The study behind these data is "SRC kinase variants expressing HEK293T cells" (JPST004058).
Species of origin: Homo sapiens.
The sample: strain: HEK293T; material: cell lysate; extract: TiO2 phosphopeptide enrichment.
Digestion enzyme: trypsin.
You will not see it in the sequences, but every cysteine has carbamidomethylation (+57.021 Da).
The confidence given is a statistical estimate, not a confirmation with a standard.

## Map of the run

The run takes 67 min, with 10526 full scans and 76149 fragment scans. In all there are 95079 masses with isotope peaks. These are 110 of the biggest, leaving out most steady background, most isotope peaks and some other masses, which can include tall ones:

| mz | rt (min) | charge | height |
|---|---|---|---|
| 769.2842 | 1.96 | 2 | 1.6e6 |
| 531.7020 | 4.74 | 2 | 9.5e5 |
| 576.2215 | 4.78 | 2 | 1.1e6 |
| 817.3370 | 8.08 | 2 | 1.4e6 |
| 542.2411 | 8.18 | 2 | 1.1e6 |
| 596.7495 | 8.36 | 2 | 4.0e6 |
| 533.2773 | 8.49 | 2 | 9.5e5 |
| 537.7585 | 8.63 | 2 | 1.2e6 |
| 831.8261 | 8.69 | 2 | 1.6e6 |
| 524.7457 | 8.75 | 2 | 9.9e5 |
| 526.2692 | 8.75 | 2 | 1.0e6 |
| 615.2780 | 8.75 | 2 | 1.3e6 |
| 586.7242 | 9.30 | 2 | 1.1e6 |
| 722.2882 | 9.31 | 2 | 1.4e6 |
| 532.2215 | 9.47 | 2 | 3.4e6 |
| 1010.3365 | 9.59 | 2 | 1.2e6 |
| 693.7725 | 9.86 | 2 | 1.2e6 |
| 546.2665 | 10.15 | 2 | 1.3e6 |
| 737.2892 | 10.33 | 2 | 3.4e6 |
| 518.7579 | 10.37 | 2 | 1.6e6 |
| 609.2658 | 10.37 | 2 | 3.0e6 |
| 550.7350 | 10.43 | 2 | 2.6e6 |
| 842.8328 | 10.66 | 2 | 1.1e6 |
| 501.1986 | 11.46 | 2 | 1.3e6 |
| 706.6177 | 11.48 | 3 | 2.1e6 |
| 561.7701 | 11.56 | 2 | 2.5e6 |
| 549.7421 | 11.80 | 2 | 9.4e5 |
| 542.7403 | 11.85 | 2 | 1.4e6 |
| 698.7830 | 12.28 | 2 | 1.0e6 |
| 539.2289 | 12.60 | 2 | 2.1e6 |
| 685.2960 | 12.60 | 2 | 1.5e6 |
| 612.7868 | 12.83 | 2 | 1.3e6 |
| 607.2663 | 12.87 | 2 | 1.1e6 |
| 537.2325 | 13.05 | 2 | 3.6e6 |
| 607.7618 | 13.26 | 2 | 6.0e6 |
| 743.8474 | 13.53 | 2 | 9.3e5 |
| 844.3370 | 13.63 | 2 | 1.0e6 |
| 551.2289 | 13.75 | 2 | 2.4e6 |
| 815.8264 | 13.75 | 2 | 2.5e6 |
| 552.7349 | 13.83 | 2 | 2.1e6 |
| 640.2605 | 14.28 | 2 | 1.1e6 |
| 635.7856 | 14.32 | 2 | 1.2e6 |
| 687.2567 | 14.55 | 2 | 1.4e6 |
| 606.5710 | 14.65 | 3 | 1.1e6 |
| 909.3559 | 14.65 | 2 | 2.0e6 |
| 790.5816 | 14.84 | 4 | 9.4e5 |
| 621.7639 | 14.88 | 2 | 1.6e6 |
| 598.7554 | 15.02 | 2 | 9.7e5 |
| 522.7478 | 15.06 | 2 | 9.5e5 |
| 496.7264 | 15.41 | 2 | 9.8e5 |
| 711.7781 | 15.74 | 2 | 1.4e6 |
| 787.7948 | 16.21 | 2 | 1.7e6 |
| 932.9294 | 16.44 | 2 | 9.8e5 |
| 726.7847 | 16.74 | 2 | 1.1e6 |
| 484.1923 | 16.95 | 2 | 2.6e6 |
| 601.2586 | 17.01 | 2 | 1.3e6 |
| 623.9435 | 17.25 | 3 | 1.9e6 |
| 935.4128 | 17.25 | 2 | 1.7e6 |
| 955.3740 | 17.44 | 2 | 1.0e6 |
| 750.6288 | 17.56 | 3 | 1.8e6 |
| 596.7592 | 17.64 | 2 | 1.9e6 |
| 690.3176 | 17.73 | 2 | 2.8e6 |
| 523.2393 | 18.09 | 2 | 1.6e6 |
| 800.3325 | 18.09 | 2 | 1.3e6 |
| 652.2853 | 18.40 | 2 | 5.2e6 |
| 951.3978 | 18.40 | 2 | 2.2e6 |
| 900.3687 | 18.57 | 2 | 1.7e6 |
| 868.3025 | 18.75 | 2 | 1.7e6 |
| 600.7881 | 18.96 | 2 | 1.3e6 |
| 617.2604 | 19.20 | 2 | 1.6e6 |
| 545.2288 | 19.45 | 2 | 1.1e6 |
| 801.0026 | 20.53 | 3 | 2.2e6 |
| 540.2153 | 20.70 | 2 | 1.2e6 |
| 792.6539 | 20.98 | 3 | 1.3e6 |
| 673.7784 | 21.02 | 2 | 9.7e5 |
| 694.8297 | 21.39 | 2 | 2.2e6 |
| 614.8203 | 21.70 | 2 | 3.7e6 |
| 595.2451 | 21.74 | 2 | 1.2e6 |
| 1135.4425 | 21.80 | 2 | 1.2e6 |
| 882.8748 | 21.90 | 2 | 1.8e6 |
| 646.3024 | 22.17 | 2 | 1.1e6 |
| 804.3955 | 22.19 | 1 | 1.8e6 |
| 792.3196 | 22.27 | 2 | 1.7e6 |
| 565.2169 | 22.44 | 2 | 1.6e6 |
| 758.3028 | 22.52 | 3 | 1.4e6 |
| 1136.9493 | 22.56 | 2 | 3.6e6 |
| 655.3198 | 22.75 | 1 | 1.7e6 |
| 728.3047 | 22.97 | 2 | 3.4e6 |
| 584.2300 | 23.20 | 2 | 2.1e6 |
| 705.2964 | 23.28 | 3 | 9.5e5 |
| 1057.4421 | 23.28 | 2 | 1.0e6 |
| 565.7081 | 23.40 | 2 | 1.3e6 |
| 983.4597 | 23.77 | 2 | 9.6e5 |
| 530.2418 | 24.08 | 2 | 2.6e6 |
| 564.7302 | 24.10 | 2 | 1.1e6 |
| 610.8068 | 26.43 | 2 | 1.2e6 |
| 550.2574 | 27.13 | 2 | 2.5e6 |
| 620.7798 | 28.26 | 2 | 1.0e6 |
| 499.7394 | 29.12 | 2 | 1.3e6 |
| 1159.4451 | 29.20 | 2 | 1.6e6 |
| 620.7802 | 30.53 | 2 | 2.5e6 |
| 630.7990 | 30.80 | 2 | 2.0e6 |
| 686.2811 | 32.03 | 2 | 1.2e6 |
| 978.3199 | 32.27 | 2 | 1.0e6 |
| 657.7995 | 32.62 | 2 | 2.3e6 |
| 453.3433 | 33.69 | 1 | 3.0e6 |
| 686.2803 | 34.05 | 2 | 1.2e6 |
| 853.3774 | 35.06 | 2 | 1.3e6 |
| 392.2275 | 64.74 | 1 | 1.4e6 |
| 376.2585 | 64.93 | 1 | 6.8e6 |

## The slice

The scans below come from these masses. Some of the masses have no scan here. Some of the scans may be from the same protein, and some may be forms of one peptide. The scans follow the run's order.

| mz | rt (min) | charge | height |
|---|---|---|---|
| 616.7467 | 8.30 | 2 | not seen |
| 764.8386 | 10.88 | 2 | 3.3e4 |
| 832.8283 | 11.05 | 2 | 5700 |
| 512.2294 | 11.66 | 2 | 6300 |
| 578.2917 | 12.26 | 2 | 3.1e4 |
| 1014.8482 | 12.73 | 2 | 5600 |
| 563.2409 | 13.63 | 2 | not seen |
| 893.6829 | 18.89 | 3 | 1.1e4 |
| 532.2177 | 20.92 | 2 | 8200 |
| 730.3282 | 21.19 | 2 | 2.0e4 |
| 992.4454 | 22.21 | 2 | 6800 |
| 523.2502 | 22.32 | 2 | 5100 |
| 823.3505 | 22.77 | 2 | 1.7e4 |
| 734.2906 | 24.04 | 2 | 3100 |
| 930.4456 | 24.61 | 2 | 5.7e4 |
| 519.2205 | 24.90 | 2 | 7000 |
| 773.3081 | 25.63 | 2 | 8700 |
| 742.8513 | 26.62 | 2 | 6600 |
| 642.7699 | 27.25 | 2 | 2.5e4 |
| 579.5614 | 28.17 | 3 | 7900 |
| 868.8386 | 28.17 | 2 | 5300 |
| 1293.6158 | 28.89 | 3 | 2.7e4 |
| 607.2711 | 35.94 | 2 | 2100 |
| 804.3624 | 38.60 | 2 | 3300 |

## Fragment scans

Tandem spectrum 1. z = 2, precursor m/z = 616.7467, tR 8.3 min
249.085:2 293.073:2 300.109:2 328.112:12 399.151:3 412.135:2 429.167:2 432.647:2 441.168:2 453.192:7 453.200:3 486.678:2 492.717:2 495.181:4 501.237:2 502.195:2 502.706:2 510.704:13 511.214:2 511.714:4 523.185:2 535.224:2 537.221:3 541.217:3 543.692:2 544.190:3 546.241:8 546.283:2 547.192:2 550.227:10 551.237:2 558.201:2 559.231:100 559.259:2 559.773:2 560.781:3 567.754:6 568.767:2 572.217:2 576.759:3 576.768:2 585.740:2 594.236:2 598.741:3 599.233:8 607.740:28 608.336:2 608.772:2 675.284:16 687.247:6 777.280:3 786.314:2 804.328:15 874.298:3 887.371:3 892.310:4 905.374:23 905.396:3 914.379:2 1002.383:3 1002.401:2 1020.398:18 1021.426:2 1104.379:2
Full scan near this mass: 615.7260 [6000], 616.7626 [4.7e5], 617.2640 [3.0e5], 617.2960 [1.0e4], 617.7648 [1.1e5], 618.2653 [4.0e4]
Best hit: DPDTEEY(ph)RK
Confidence: 0.99
Not ruled out: none
Source protein: Nucleoprotein TPR (TPR, P12270)
Interpreted peaks:
328.112  b3
429.167  b4
453.192  y6^2
502.195  y7-NH3^2
510.704  y7^2
543.692  b8^2
544.190  b8^2 13C
546.241  y3
550.227  y8-H2O^2
558.201  b5
559.231  y8^2
567.754  precursor-H3PO4^2
572.217  int PDTEE
607.740  precursor-H2O^2
675.284  y4
687.247  b6
786.314  y5-H2O
804.328  y5
887.371  y6-H2O
905.374  y6
1002.401  y7-H2O
1020.398  y7

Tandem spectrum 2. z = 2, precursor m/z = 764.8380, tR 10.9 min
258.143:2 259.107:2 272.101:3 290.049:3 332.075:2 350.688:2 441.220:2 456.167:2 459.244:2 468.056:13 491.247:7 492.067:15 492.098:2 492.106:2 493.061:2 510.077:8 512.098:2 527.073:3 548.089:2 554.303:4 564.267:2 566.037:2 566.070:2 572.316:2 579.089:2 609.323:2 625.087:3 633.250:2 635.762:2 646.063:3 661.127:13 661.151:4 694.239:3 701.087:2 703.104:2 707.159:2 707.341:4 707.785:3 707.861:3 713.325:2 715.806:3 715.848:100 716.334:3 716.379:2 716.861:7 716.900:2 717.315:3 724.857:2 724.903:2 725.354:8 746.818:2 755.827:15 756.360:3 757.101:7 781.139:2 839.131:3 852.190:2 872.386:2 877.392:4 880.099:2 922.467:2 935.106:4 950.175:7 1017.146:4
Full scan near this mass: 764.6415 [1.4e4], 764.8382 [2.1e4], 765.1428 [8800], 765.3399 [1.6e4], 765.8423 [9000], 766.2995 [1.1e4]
Best hit: RSQS(ph)IEQESQEK
Confidence: 0.60
Not ruled out: RS(ph)QSIEQESQEK, probability 0.25
Source protein: Pre-mRNA-splicing factor 38B (PRPF38B, Q5VTL8)
Interpreted peaks (first sequence):
258.143  y2-H2O
441.220  b4-H3PO4
491.247  y4
554.303  b5-H3PO4
715.848  precursor-H3PO4^2
755.827  precursor-H2O^2
877.392  y7

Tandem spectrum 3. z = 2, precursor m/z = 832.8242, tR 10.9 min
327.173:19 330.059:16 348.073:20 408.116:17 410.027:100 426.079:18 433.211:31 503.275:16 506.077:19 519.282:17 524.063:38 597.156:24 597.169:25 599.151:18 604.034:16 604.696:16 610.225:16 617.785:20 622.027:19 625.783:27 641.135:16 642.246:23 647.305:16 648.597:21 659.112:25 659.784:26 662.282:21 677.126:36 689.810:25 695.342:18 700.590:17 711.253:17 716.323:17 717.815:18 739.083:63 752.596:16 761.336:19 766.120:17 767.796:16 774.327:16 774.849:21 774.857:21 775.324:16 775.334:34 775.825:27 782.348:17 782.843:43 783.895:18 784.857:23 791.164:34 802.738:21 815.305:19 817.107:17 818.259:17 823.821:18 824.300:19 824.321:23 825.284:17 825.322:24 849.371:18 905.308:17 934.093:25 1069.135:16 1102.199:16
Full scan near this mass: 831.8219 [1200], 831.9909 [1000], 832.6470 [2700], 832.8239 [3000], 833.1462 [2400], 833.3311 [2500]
Best hit: SSGISSQNSS(ph)TSDGDR
Confidence: 0.20
Not ruled out: SSGISSQNSSTS(ph)DGDR, probability 0.15; SSGISSQNS(ph)STSDGDR, probability 0.15; SSGISSQNSST(ph)SDGDR, probability 0.05
Source protein: CDKN2A-interacting protein (CDKN2AIP, Q9NXV6), if the peptide is right
Interpreted peaks (first sequence):
327.173  b4-H2O
647.305  b7
761.336  b8
823.821  precursor-H2O^2
824.300  precursor-NH3^2
824.321  precursor-H2O^2 13C

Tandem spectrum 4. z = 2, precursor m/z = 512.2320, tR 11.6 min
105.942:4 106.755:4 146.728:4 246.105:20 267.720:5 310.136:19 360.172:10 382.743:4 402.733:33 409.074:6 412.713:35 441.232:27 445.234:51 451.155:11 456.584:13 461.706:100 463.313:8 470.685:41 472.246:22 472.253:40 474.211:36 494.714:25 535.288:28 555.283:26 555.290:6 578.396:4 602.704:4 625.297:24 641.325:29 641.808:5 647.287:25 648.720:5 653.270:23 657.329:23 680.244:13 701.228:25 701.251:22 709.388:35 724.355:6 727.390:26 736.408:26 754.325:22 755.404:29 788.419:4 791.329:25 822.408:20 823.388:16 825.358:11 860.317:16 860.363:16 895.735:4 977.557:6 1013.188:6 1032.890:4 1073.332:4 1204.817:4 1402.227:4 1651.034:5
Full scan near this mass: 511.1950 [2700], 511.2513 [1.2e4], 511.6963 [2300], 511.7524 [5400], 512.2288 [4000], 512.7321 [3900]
Best hit: TPATT(ph)PEAR
Confidence: 0.98
Not ruled out: none
Source protein: THO complex subunit 2 (THOC2, Q8NI27)
Interpreted peaks:
412.713  y8-H3PO4^2
461.706  y8^2
472.253  y4
555.290  y5-H3PO4
653.270  y5
727.390  y7-H3PO4
754.325  y6
825.358  y7

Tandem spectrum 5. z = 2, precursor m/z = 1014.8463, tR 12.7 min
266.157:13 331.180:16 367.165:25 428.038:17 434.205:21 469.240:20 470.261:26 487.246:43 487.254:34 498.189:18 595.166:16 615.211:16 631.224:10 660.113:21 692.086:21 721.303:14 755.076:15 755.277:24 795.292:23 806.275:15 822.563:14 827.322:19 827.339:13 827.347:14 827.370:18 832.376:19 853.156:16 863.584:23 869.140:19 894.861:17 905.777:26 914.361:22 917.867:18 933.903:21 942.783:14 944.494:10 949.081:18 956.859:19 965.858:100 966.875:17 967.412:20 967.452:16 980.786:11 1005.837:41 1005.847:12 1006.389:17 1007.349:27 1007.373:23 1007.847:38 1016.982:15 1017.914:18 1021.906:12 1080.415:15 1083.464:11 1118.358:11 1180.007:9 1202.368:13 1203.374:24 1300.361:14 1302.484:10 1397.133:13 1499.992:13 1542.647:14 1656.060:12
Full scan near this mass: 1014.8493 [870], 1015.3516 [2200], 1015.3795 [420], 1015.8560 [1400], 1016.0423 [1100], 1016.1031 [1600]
Best hit: HKS(ph)ES(ph)PCESPY(ph)PNEK
Confidence: 0.70
Not ruled out: none
Source protein: THO complex subunit 2 (THOC2, Q8NI27), if the peptide is right
Interpreted peaks:
469.240  y4-H2O
487.254  y4
631.224  b5-H3PO4
827.339  y6
914.361  y7
965.858  precursor-H3PO4^2
1005.837  precursor-H2O^2
1202.368  b9

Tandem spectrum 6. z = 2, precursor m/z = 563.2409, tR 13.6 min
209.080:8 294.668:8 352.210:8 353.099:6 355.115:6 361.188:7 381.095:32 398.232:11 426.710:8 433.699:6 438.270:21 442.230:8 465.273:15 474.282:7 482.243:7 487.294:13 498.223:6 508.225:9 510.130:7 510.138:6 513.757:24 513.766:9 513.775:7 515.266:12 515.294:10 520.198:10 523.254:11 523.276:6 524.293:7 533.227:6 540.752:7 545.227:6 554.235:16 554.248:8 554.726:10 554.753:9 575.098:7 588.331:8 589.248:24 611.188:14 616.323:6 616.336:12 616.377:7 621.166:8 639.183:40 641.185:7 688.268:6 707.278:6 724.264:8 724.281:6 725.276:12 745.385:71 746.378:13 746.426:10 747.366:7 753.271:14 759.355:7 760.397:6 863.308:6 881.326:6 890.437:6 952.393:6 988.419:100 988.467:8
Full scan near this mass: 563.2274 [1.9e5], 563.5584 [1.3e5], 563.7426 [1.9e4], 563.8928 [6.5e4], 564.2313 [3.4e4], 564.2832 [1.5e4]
Best hit: HY(ph)EELQAR
Confidence: 0.99
Not ruled out: none
Source protein: Spectrin beta chain, non-erythrocytic 2 (SPTBN2, O15020)
Interpreted peaks:
353.099  a2
381.095  b2
442.230  int ELQA
487.294  y4
510.138  b3
554.235  precursor-H2O^2
554.726  precursor-NH3^2
611.188  a4
616.336  y5
621.166  b4-H2O
639.183  b4
745.385  y6
863.308  b6-NH3
988.419  y7

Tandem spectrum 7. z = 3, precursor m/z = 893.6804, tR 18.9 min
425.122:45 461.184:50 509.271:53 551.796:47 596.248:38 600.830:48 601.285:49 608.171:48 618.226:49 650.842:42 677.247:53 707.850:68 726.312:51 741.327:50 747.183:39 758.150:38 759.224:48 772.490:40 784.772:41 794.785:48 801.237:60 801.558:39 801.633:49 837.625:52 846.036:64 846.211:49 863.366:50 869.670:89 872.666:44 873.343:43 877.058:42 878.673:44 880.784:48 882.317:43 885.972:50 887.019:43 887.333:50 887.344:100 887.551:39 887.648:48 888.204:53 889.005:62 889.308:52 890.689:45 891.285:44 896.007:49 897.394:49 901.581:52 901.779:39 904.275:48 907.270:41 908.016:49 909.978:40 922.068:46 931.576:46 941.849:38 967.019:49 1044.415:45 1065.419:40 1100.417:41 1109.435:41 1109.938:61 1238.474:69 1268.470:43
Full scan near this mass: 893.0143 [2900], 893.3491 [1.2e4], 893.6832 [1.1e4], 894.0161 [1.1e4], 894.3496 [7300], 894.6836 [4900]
Best hit: LQEEGGGSDEEETGS(ph)PSEDGM(ox)QSAR with an M+1 precursor
Confidence: 0.10
Not ruled out: LQEEGGGSDEEETGSPSEDGM(ox)QS(ph)AR with an M+1 precursor, probability 0.10; LQEEGGGSDEEETGSPS(ph)EDGM(ox)QSAR with an M+1 precursor, probability 0.10
Source protein: Periodic tryptophan protein 1 homolog (PWP1, Q13610), if the peptide is right
Interpreted peaks (first sequence):
873.343  b9
887.333  precursor-H2O^3
887.648  precursor-NH3^3

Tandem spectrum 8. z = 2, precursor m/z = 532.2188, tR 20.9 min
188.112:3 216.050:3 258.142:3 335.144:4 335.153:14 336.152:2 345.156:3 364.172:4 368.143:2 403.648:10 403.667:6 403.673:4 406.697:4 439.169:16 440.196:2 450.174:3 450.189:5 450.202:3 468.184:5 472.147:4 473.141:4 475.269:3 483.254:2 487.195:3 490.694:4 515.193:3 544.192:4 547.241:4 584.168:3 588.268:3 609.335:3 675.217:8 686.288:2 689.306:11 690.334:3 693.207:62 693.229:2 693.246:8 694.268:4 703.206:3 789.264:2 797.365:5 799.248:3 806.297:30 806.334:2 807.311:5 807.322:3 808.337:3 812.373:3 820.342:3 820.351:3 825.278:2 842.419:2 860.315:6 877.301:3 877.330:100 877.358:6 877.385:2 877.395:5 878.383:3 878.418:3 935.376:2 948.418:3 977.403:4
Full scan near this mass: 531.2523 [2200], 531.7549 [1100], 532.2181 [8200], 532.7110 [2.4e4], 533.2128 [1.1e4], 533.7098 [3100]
Best hit: SVALY(ph)DCR
Confidence: 0.99
Not ruled out: none
Source protein: Periodic tryptophan protein 1 homolog (PWP1, Q13610)
Interpreted peaks:
258.142  b3
335.153  y2
403.648  y5^2
439.169  y6^2
450.174  y3
472.147  int LY(ph)D
693.207  y4
789.264  y5-NH3
806.297  y5
860.315  y6-NH3
877.330  y6

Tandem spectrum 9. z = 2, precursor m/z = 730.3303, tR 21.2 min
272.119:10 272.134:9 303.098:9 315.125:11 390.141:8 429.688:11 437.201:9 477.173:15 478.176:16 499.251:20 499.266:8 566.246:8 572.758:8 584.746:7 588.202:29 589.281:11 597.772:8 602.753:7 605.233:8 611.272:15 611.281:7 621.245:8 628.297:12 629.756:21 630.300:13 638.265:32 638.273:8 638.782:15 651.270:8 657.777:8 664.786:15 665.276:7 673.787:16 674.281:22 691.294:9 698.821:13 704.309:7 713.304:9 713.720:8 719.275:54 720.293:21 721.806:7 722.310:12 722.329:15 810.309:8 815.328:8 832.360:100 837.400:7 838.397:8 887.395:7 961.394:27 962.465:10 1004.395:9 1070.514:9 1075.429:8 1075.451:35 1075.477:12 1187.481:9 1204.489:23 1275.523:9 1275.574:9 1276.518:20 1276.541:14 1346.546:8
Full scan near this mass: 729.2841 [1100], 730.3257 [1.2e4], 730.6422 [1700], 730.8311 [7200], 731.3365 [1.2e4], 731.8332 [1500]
Best hit: IAAENELNQSY(ph)K
Confidence: 0.99
Not ruled out: none
Source protein: Importin-8 (IPO8, O15397)
Interpreted peaks:
390.141  y2
477.173  y3
499.251  b5
588.202  y4-NH3
602.753  y9^2
605.233  y4
611.272  b6-NH3
628.297  b6
629.756  y10-NH3^2
638.265  y10^2
664.786  y11-H2O^2
665.276  y11-NH3^2
673.787  y11^2
719.275  y5
721.806  precursor-NH3^2
722.310  precursor-NH3^2 13C
815.328  y6-NH3
832.360  y6
837.400  b8-H2O
838.397  b8-NH3
961.394  y7
1070.514  b10
1075.451  y8
1204.489  y9
1275.523  y10
1346.546  y11

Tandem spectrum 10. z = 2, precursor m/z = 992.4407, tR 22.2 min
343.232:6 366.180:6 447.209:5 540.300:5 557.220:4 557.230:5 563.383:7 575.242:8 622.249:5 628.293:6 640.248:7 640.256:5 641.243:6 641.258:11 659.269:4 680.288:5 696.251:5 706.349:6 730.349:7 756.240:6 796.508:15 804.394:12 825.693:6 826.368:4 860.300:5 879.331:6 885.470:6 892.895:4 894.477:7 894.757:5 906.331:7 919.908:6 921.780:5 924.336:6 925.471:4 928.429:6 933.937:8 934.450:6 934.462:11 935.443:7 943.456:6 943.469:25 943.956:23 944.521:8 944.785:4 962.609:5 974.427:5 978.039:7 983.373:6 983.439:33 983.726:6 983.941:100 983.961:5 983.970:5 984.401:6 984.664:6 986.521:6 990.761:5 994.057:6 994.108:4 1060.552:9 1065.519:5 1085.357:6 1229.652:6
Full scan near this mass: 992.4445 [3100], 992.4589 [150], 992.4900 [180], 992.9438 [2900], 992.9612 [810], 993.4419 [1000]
Best hit: ETNTET(ph)PAPS(ph)PTVVRPK
Confidence: 0.55
Not ruled out: ETNT(ph)ETPAPS(ph)PTVVRPK, probability 0.20; ET(ph)NTETPAPS(ph)PTVVRPK, probability 0.10
Source protein: Isoform 2 of Protein KIBRA (WWC1, Q8IX03-2) (or a close relative)
Interpreted peaks (first sequence):
557.220  b5-H2O
575.242  b5
756.240  b6
796.508  y7
826.368  b8-H3PO4
906.331  b8-H2O
924.336  b8
943.456  precursor-H3PO4^2
983.439  precursor-H2O^2
983.941  precursor-NH3^2
1060.552  y9

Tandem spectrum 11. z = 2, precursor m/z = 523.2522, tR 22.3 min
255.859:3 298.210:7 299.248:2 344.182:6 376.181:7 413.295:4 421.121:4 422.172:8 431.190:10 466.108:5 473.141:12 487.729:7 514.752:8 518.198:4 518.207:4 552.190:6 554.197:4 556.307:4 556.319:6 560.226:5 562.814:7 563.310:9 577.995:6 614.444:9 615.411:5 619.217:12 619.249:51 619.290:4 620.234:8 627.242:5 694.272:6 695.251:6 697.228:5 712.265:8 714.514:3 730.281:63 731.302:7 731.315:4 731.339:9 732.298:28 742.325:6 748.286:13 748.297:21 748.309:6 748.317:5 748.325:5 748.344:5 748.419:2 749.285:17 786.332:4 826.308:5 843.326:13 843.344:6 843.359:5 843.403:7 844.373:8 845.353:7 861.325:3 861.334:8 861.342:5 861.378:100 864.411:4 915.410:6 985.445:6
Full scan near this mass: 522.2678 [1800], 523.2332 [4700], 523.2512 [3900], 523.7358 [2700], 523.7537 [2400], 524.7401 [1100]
Best hit: ALIETY(ph)QK
Confidence: 0.99
Not ruled out: none
Source protein: Outer kinetochore KNL1 complex subunit KNL1 (KNL1, Q8NG31)
Interpreted peaks:
298.210  b3
344.182  int IET
431.190  y6^2
473.141  int TY(ph)Q
487.729  y7^2
518.198  y3
619.249  y4
730.281  y5-H2O
748.286  y5
843.359  y6-H2O
861.378  y6

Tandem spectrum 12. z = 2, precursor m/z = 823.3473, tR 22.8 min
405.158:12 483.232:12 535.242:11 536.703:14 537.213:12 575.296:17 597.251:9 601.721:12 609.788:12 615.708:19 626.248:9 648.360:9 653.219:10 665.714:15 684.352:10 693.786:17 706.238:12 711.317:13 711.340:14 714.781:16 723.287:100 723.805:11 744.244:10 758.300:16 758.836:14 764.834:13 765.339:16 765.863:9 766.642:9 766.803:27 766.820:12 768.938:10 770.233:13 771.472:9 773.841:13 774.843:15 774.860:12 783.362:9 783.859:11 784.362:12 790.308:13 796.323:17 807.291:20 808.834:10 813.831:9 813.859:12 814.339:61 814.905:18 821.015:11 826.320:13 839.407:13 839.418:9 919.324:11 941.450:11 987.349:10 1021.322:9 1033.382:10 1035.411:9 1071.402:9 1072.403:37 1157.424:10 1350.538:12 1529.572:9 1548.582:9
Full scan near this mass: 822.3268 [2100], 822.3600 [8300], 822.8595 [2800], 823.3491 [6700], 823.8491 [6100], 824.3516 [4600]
Best hit: ISPFEHQTY(ph)CQR
Confidence: 0.99
Not ruled out: none
Source protein: Mitogen-activated protein kinase 1 (MAPK1, P28482) (or a close relative)
Interpreted peaks:
536.703  y7^2
706.238  y4
711.340  b6
714.781  y10-NH3^2
723.287  y10^2
766.803  y11^2
807.291  y5
814.339  precursor-H2O^2
839.407  b7
1072.403  y7

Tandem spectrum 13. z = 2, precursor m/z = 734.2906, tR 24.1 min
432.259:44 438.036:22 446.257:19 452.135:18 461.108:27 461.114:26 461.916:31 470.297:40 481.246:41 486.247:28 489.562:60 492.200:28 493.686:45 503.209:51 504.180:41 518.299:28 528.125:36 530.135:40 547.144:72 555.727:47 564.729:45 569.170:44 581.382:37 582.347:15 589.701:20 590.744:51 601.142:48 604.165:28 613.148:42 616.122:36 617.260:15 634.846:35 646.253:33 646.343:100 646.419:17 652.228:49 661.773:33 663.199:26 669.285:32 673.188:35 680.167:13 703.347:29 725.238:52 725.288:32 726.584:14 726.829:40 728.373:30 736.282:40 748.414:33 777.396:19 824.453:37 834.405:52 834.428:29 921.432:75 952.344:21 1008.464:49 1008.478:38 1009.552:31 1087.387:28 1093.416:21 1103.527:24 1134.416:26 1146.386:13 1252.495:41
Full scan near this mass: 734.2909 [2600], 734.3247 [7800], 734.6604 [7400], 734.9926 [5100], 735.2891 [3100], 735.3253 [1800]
Best hit: SEY(ph)SSGMEADIAK
Confidence: 0.70
Not ruled out: S(ph)EYSSGMEADIAK, probability 0.30
Source protein: ATP-dependent DNA helicase DDX31 (DDX31, Q9H8H2)
Interpreted peaks (first sequence):
446.257  y4
547.144  b4
646.343  y6
673.188  b6-H2O
725.288  precursor-H2O^2
777.396  y7
834.405  y8
921.432  y9
1008.464  y10

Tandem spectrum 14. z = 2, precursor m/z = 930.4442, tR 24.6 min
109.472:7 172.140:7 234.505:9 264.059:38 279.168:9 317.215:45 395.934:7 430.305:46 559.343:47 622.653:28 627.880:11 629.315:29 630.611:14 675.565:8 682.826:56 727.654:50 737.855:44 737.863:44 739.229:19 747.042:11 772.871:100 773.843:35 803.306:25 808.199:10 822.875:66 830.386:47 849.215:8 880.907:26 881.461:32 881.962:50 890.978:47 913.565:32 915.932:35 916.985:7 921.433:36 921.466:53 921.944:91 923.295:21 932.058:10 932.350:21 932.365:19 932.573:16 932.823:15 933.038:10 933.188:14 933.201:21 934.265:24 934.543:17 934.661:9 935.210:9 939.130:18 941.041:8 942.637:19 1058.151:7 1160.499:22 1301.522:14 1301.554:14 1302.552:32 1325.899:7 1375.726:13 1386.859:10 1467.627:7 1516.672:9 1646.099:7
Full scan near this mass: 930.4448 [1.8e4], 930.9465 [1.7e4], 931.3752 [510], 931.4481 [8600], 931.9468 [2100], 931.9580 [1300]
Best hit: VTDAPTY(ph)TTRDELVAK
Confidence: 0.35
Not ruled out: VTDAPT(ph)YTTRDELVAK, probability 0.25; VTDAPTYT(ph)TRDELVAK, probability 0.15; VTDAPTYTT(ph)RDELVAK, probability 0.10
Source protein: CDKN2A-interacting protein (CDKN2AIP, Q9NXV6)
Interpreted peaks (first sequence):
317.215  y3
430.305  y4
559.343  y5
772.871  y13^2
830.386  y14^2
880.907  y15^2
881.461  precursor-H3PO4^2
881.962  precursor-H3PO4^2 13C
921.433  precursor-H2O^2
921.944  precursor-NH3^2
1301.554  b11

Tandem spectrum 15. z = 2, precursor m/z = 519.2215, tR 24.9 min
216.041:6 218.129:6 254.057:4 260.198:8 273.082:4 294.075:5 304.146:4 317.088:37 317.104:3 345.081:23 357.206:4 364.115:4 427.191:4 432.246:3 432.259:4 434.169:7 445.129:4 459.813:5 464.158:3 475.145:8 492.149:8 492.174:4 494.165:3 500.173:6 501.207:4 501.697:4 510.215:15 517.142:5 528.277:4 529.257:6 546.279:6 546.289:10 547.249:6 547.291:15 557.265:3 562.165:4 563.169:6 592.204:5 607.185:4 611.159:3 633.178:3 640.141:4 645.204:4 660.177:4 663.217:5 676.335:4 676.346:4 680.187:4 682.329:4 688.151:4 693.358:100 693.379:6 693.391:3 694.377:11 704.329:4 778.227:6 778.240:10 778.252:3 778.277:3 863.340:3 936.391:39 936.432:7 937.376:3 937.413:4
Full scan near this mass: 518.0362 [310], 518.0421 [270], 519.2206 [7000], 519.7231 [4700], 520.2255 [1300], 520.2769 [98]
Best hit: TY(ph)FNGDLK
Confidence: 0.99
Not ruled out: none
Source protein: MAP7 domain-containing protein 3 (MAP7D3, Q8IWC1)
Interpreted peaks:
216.041  Imm-Y(ph)
260.198  y2
317.088  a2
345.081  b2
432.246  y4
434.169  int FNGD
464.158  a3
492.149  b3
510.215  precursor-H2O^2
528.277  y5-H2O
529.257  y5-NH3
546.289  y5
645.204  b5-H2O
663.217  b5
676.335  y6-NH3
693.358  y6
778.240  b6
936.391  y7

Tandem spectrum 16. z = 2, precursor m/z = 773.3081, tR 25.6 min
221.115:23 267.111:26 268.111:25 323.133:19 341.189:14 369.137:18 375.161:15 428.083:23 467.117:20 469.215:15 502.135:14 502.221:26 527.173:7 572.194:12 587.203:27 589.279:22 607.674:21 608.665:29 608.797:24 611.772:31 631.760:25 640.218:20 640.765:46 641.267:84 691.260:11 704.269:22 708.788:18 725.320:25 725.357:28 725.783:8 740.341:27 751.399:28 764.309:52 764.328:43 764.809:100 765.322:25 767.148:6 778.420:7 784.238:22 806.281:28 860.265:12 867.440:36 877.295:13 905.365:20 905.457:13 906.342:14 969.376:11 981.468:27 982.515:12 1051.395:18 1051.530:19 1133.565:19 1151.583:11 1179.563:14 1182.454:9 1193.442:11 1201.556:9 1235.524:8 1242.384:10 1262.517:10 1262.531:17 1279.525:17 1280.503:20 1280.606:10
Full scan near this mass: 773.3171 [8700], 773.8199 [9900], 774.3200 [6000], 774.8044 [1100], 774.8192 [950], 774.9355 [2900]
Best hit: EHPNYVDCY(ph)LR
Confidence: 0.90
Not ruled out: none
Source protein: RNA polymerase-associated protein CTR9 homolog (CTR9, Q6PD62)
Interpreted peaks:
267.111  b2
631.760  y9-NH3^2
641.267  b5
691.260  y4
708.788  y10^2
740.341  b6
764.309  precursor-H2O^2
764.809  precursor-NH3^2
806.281  y5
905.365  y6
1051.395  y7-NH3
1182.454  y8
1279.525  y9

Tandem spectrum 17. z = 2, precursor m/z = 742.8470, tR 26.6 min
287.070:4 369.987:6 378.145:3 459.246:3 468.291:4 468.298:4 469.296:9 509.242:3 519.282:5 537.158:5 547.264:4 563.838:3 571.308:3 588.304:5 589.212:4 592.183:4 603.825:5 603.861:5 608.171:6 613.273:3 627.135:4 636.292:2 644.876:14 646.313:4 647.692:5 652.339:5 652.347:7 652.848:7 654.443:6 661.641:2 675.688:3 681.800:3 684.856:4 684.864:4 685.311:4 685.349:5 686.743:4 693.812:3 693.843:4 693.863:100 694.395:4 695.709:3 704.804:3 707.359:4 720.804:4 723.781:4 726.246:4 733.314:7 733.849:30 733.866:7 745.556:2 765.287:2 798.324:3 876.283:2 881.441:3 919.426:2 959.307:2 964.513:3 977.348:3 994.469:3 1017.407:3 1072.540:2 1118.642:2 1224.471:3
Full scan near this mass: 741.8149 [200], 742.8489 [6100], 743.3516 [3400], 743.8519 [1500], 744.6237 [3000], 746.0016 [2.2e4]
Best hit: T(ph)PVSGSLKS(ph)PVPR
Confidence: 0.75
Not ruled out: T(ph)PVSGS(ph)LKSPVPR, probability 0.10
Source protein: THO complex subunit 2 (THOC2, Q8NI27)
Interpreted peaks (first sequence):
378.145  b3
468.291  y4
603.825  y11^2
652.339  y12^2
693.863  precursor-H3PO4^2
733.849  precursor-H2O^2
919.426  b9-H3PO4
1017.407  b9

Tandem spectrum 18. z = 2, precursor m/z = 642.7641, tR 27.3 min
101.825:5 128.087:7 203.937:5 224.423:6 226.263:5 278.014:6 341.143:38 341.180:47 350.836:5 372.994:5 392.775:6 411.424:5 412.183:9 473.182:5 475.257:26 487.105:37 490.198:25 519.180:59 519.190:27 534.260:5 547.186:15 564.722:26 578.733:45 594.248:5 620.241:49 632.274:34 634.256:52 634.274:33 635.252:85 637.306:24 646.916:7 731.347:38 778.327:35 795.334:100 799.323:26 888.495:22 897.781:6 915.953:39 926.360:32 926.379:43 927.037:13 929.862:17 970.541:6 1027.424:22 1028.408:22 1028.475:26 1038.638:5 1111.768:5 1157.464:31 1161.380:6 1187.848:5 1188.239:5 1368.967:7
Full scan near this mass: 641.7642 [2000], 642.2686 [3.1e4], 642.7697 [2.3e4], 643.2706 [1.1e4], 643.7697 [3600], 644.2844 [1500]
Best hit: AGETMYLY(ph)EK
Confidence: 0.99
Not ruled out: none
Source protein: Protein ECT2 (ECT2, Q9H8V3)
Interpreted peaks:
341.143  b4-H2O
490.198  b5
519.190  y3
578.733  y8^2
632.274  y4
634.256  precursor-NH3^2
635.252  b6-H2O
795.334  y5
926.379  y6
1027.424  y7

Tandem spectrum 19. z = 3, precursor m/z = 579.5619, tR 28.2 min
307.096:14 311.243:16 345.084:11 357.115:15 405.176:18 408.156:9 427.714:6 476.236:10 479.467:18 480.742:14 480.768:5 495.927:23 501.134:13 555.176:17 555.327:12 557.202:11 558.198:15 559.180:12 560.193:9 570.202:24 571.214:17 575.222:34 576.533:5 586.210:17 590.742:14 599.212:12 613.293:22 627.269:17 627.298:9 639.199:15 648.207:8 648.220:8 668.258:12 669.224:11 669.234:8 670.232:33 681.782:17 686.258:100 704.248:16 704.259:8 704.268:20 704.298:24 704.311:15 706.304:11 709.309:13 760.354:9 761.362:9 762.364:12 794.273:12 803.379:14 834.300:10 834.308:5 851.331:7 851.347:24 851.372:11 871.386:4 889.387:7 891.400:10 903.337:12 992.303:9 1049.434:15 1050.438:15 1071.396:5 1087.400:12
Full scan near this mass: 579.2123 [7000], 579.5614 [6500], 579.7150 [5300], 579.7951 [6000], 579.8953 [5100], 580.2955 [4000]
Best hit: LY(ph)EAMCEFHEAEK
Confidence: 0.99
Not ruled out: none
Source protein: RNA polymerase-associated protein CTR9 homolog (CTR9, Q6PD62)
Interpreted peaks:
357.115  b2
476.236  y4
557.202  b4
590.742  y9^2
613.293  y5
670.232  b5-H2O
681.782  y11-H2O^2
760.354  y6
871.386  y7-H2O
889.387  y7
1049.434  y8
1050.438  y8 13C

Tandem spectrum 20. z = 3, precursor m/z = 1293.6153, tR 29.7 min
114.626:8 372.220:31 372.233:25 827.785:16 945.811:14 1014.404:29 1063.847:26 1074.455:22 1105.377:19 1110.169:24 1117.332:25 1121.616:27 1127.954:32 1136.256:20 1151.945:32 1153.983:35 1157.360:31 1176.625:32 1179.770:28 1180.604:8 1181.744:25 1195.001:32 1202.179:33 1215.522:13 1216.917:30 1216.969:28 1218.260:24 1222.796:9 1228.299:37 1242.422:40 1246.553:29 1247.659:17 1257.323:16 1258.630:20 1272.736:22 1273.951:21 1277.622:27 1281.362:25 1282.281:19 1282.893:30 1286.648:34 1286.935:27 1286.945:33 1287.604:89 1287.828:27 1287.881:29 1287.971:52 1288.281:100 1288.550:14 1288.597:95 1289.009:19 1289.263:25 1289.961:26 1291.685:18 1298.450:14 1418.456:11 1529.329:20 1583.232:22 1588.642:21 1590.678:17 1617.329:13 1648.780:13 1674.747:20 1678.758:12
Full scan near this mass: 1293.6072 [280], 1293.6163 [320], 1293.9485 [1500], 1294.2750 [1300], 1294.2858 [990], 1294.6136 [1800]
Best hit: unknown

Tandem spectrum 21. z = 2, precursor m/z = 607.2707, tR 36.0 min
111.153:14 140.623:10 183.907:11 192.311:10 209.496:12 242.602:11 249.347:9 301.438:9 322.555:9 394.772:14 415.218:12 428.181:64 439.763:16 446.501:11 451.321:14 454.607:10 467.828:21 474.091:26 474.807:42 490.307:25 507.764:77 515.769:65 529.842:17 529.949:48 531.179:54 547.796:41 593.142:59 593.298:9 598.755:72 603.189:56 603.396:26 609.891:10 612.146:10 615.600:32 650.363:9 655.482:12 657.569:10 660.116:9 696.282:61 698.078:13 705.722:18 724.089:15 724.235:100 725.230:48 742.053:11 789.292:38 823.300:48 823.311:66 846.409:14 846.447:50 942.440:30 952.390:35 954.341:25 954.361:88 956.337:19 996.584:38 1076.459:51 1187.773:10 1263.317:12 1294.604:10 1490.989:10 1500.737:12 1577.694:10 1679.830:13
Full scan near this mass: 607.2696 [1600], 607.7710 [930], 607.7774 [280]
Best hit: HDDY(ph)LVMLK
Confidence: 0.99
Not ruled out: none
Source protein: RNA transcription, translation and transport factor protein (RTRAF, Q9Y224)
Interpreted peaks:
474.091  int DDY(ph)
490.307  y4
593.142  b4-H2O
598.755  precursor-NH3^2
603.396  y5
724.235  b5
823.300  b6
846.409  y6
954.341  b7
1076.459  y8

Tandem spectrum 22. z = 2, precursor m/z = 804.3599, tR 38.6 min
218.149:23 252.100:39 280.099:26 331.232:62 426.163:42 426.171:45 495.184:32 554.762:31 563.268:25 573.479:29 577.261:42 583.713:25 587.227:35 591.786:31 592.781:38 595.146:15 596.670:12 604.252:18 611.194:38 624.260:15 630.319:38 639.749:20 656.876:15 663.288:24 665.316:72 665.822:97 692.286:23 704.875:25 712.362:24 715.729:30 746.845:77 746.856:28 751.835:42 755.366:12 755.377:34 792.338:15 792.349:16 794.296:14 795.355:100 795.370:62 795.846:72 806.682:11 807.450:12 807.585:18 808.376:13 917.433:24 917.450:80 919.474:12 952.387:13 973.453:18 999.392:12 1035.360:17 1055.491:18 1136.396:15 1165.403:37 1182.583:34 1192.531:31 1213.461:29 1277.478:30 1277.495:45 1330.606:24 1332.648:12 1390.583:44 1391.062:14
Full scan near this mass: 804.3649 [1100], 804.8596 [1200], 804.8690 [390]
Best hit: DYFGAHTY(ph)ELLAK
Confidence: 0.99
Not ruled out: none
Source protein: 6-phosphogluconate dehydrogenase, decarboxylating (PGD, P52209)
Interpreted peaks:
218.149  y2
331.232  y3
426.163  b3
554.762  y9-NH3^2
563.268  y9^2
591.786  y10^2
665.316  y11^2
665.822  y11^2 13C
746.845  y12^2
755.377  precursor-H3PO4^2
792.338  b7
795.355  precursor-H2O^2
795.846  precursor-NH3^2
917.433  y7
1035.360  b8
1277.495  b10
1390.583  b11

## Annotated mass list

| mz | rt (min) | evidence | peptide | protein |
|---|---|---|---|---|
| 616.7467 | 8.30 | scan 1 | DPDTEEY(ph)RK | TPR |
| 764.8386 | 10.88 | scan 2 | RSQS(ph)IEQESQEK (site uncertain) | PRPF38B |
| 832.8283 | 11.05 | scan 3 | SSGISSQNSS(ph)TSDGDR (only a guess) | CDKN2AIP, if the peptide is right |
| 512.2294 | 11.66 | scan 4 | TPATT(ph)PEAR | THOC2 |
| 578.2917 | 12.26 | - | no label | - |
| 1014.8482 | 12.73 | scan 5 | HKS(ph)ES(ph)PCESPY(ph)PNEK (uncertain) | THOC2, if the peptide is right |
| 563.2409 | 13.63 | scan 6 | HY(ph)EELQAR | SPTBN2 |
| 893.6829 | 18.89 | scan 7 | LQEEGGGSDEEETGS(ph)PSEDGM(ox)QSAR with an M+1 precursor (only a guess) | PWP1, if the peptide is right |
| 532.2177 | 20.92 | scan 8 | SVALY(ph)DCR | PWP1 |
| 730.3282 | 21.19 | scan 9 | IAAENELNQSY(ph)K | IPO8 |
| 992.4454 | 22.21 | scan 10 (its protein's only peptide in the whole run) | ETNTET(ph)PAPS(ph)PTVVRPK (site uncertain) | WWC1 (or a close relative) (rests on one peptide) |
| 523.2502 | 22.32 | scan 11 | ALIETY(ph)QK | KNL1 |
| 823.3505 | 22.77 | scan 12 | ISPFEHQTY(ph)CQR | MAPK1 (or a close relative) |
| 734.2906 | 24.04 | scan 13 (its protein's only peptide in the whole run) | SEY(ph)SSGMEADIAK (site uncertain) | DDX31 (rests on one peptide) |
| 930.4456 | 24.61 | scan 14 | VTDAPTY(ph)TTRDELVAK (site uncertain) | CDKN2AIP |
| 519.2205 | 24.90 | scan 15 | TY(ph)FNGDLK | MAP7D3 |
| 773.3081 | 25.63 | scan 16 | EHPNYVDCY(ph)LR | CTR9 |
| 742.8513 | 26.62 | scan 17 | T(ph)PVSGSLKS(ph)PVPR (site uncertain) | THOC2 |
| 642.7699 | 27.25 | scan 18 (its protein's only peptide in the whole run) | AGETMYLY(ph)EK | ECT2 (rests on one peptide) |
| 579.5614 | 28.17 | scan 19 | LY(ph)EAMCEFHEAEK | CTR9 |
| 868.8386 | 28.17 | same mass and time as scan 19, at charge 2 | LY(ph)EAMCEFHEAEK | CTR9 |
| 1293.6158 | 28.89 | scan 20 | no label | - |
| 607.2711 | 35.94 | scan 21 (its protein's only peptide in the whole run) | HDDY(ph)LVMLK | RTRAF (rests on one peptide) |
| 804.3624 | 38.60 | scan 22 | DYFGAHTY(ph)ELLAK | PGD |

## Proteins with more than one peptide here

- Scans 4 and 17: 2 peptides of THO complex subunit 2 (THOC2, Q8NI27). These scans cover residues 1285-1293 and 1385-1397 of its 1593 residues. Scan 5 may belong here too.
- Scans 16 and 19: 2 peptides of RNA polymerase-associated protein CTR9 homolog (CTR9, Q6PD62). These scans cover residues 506-518 and 526-536 of its 1173 residues.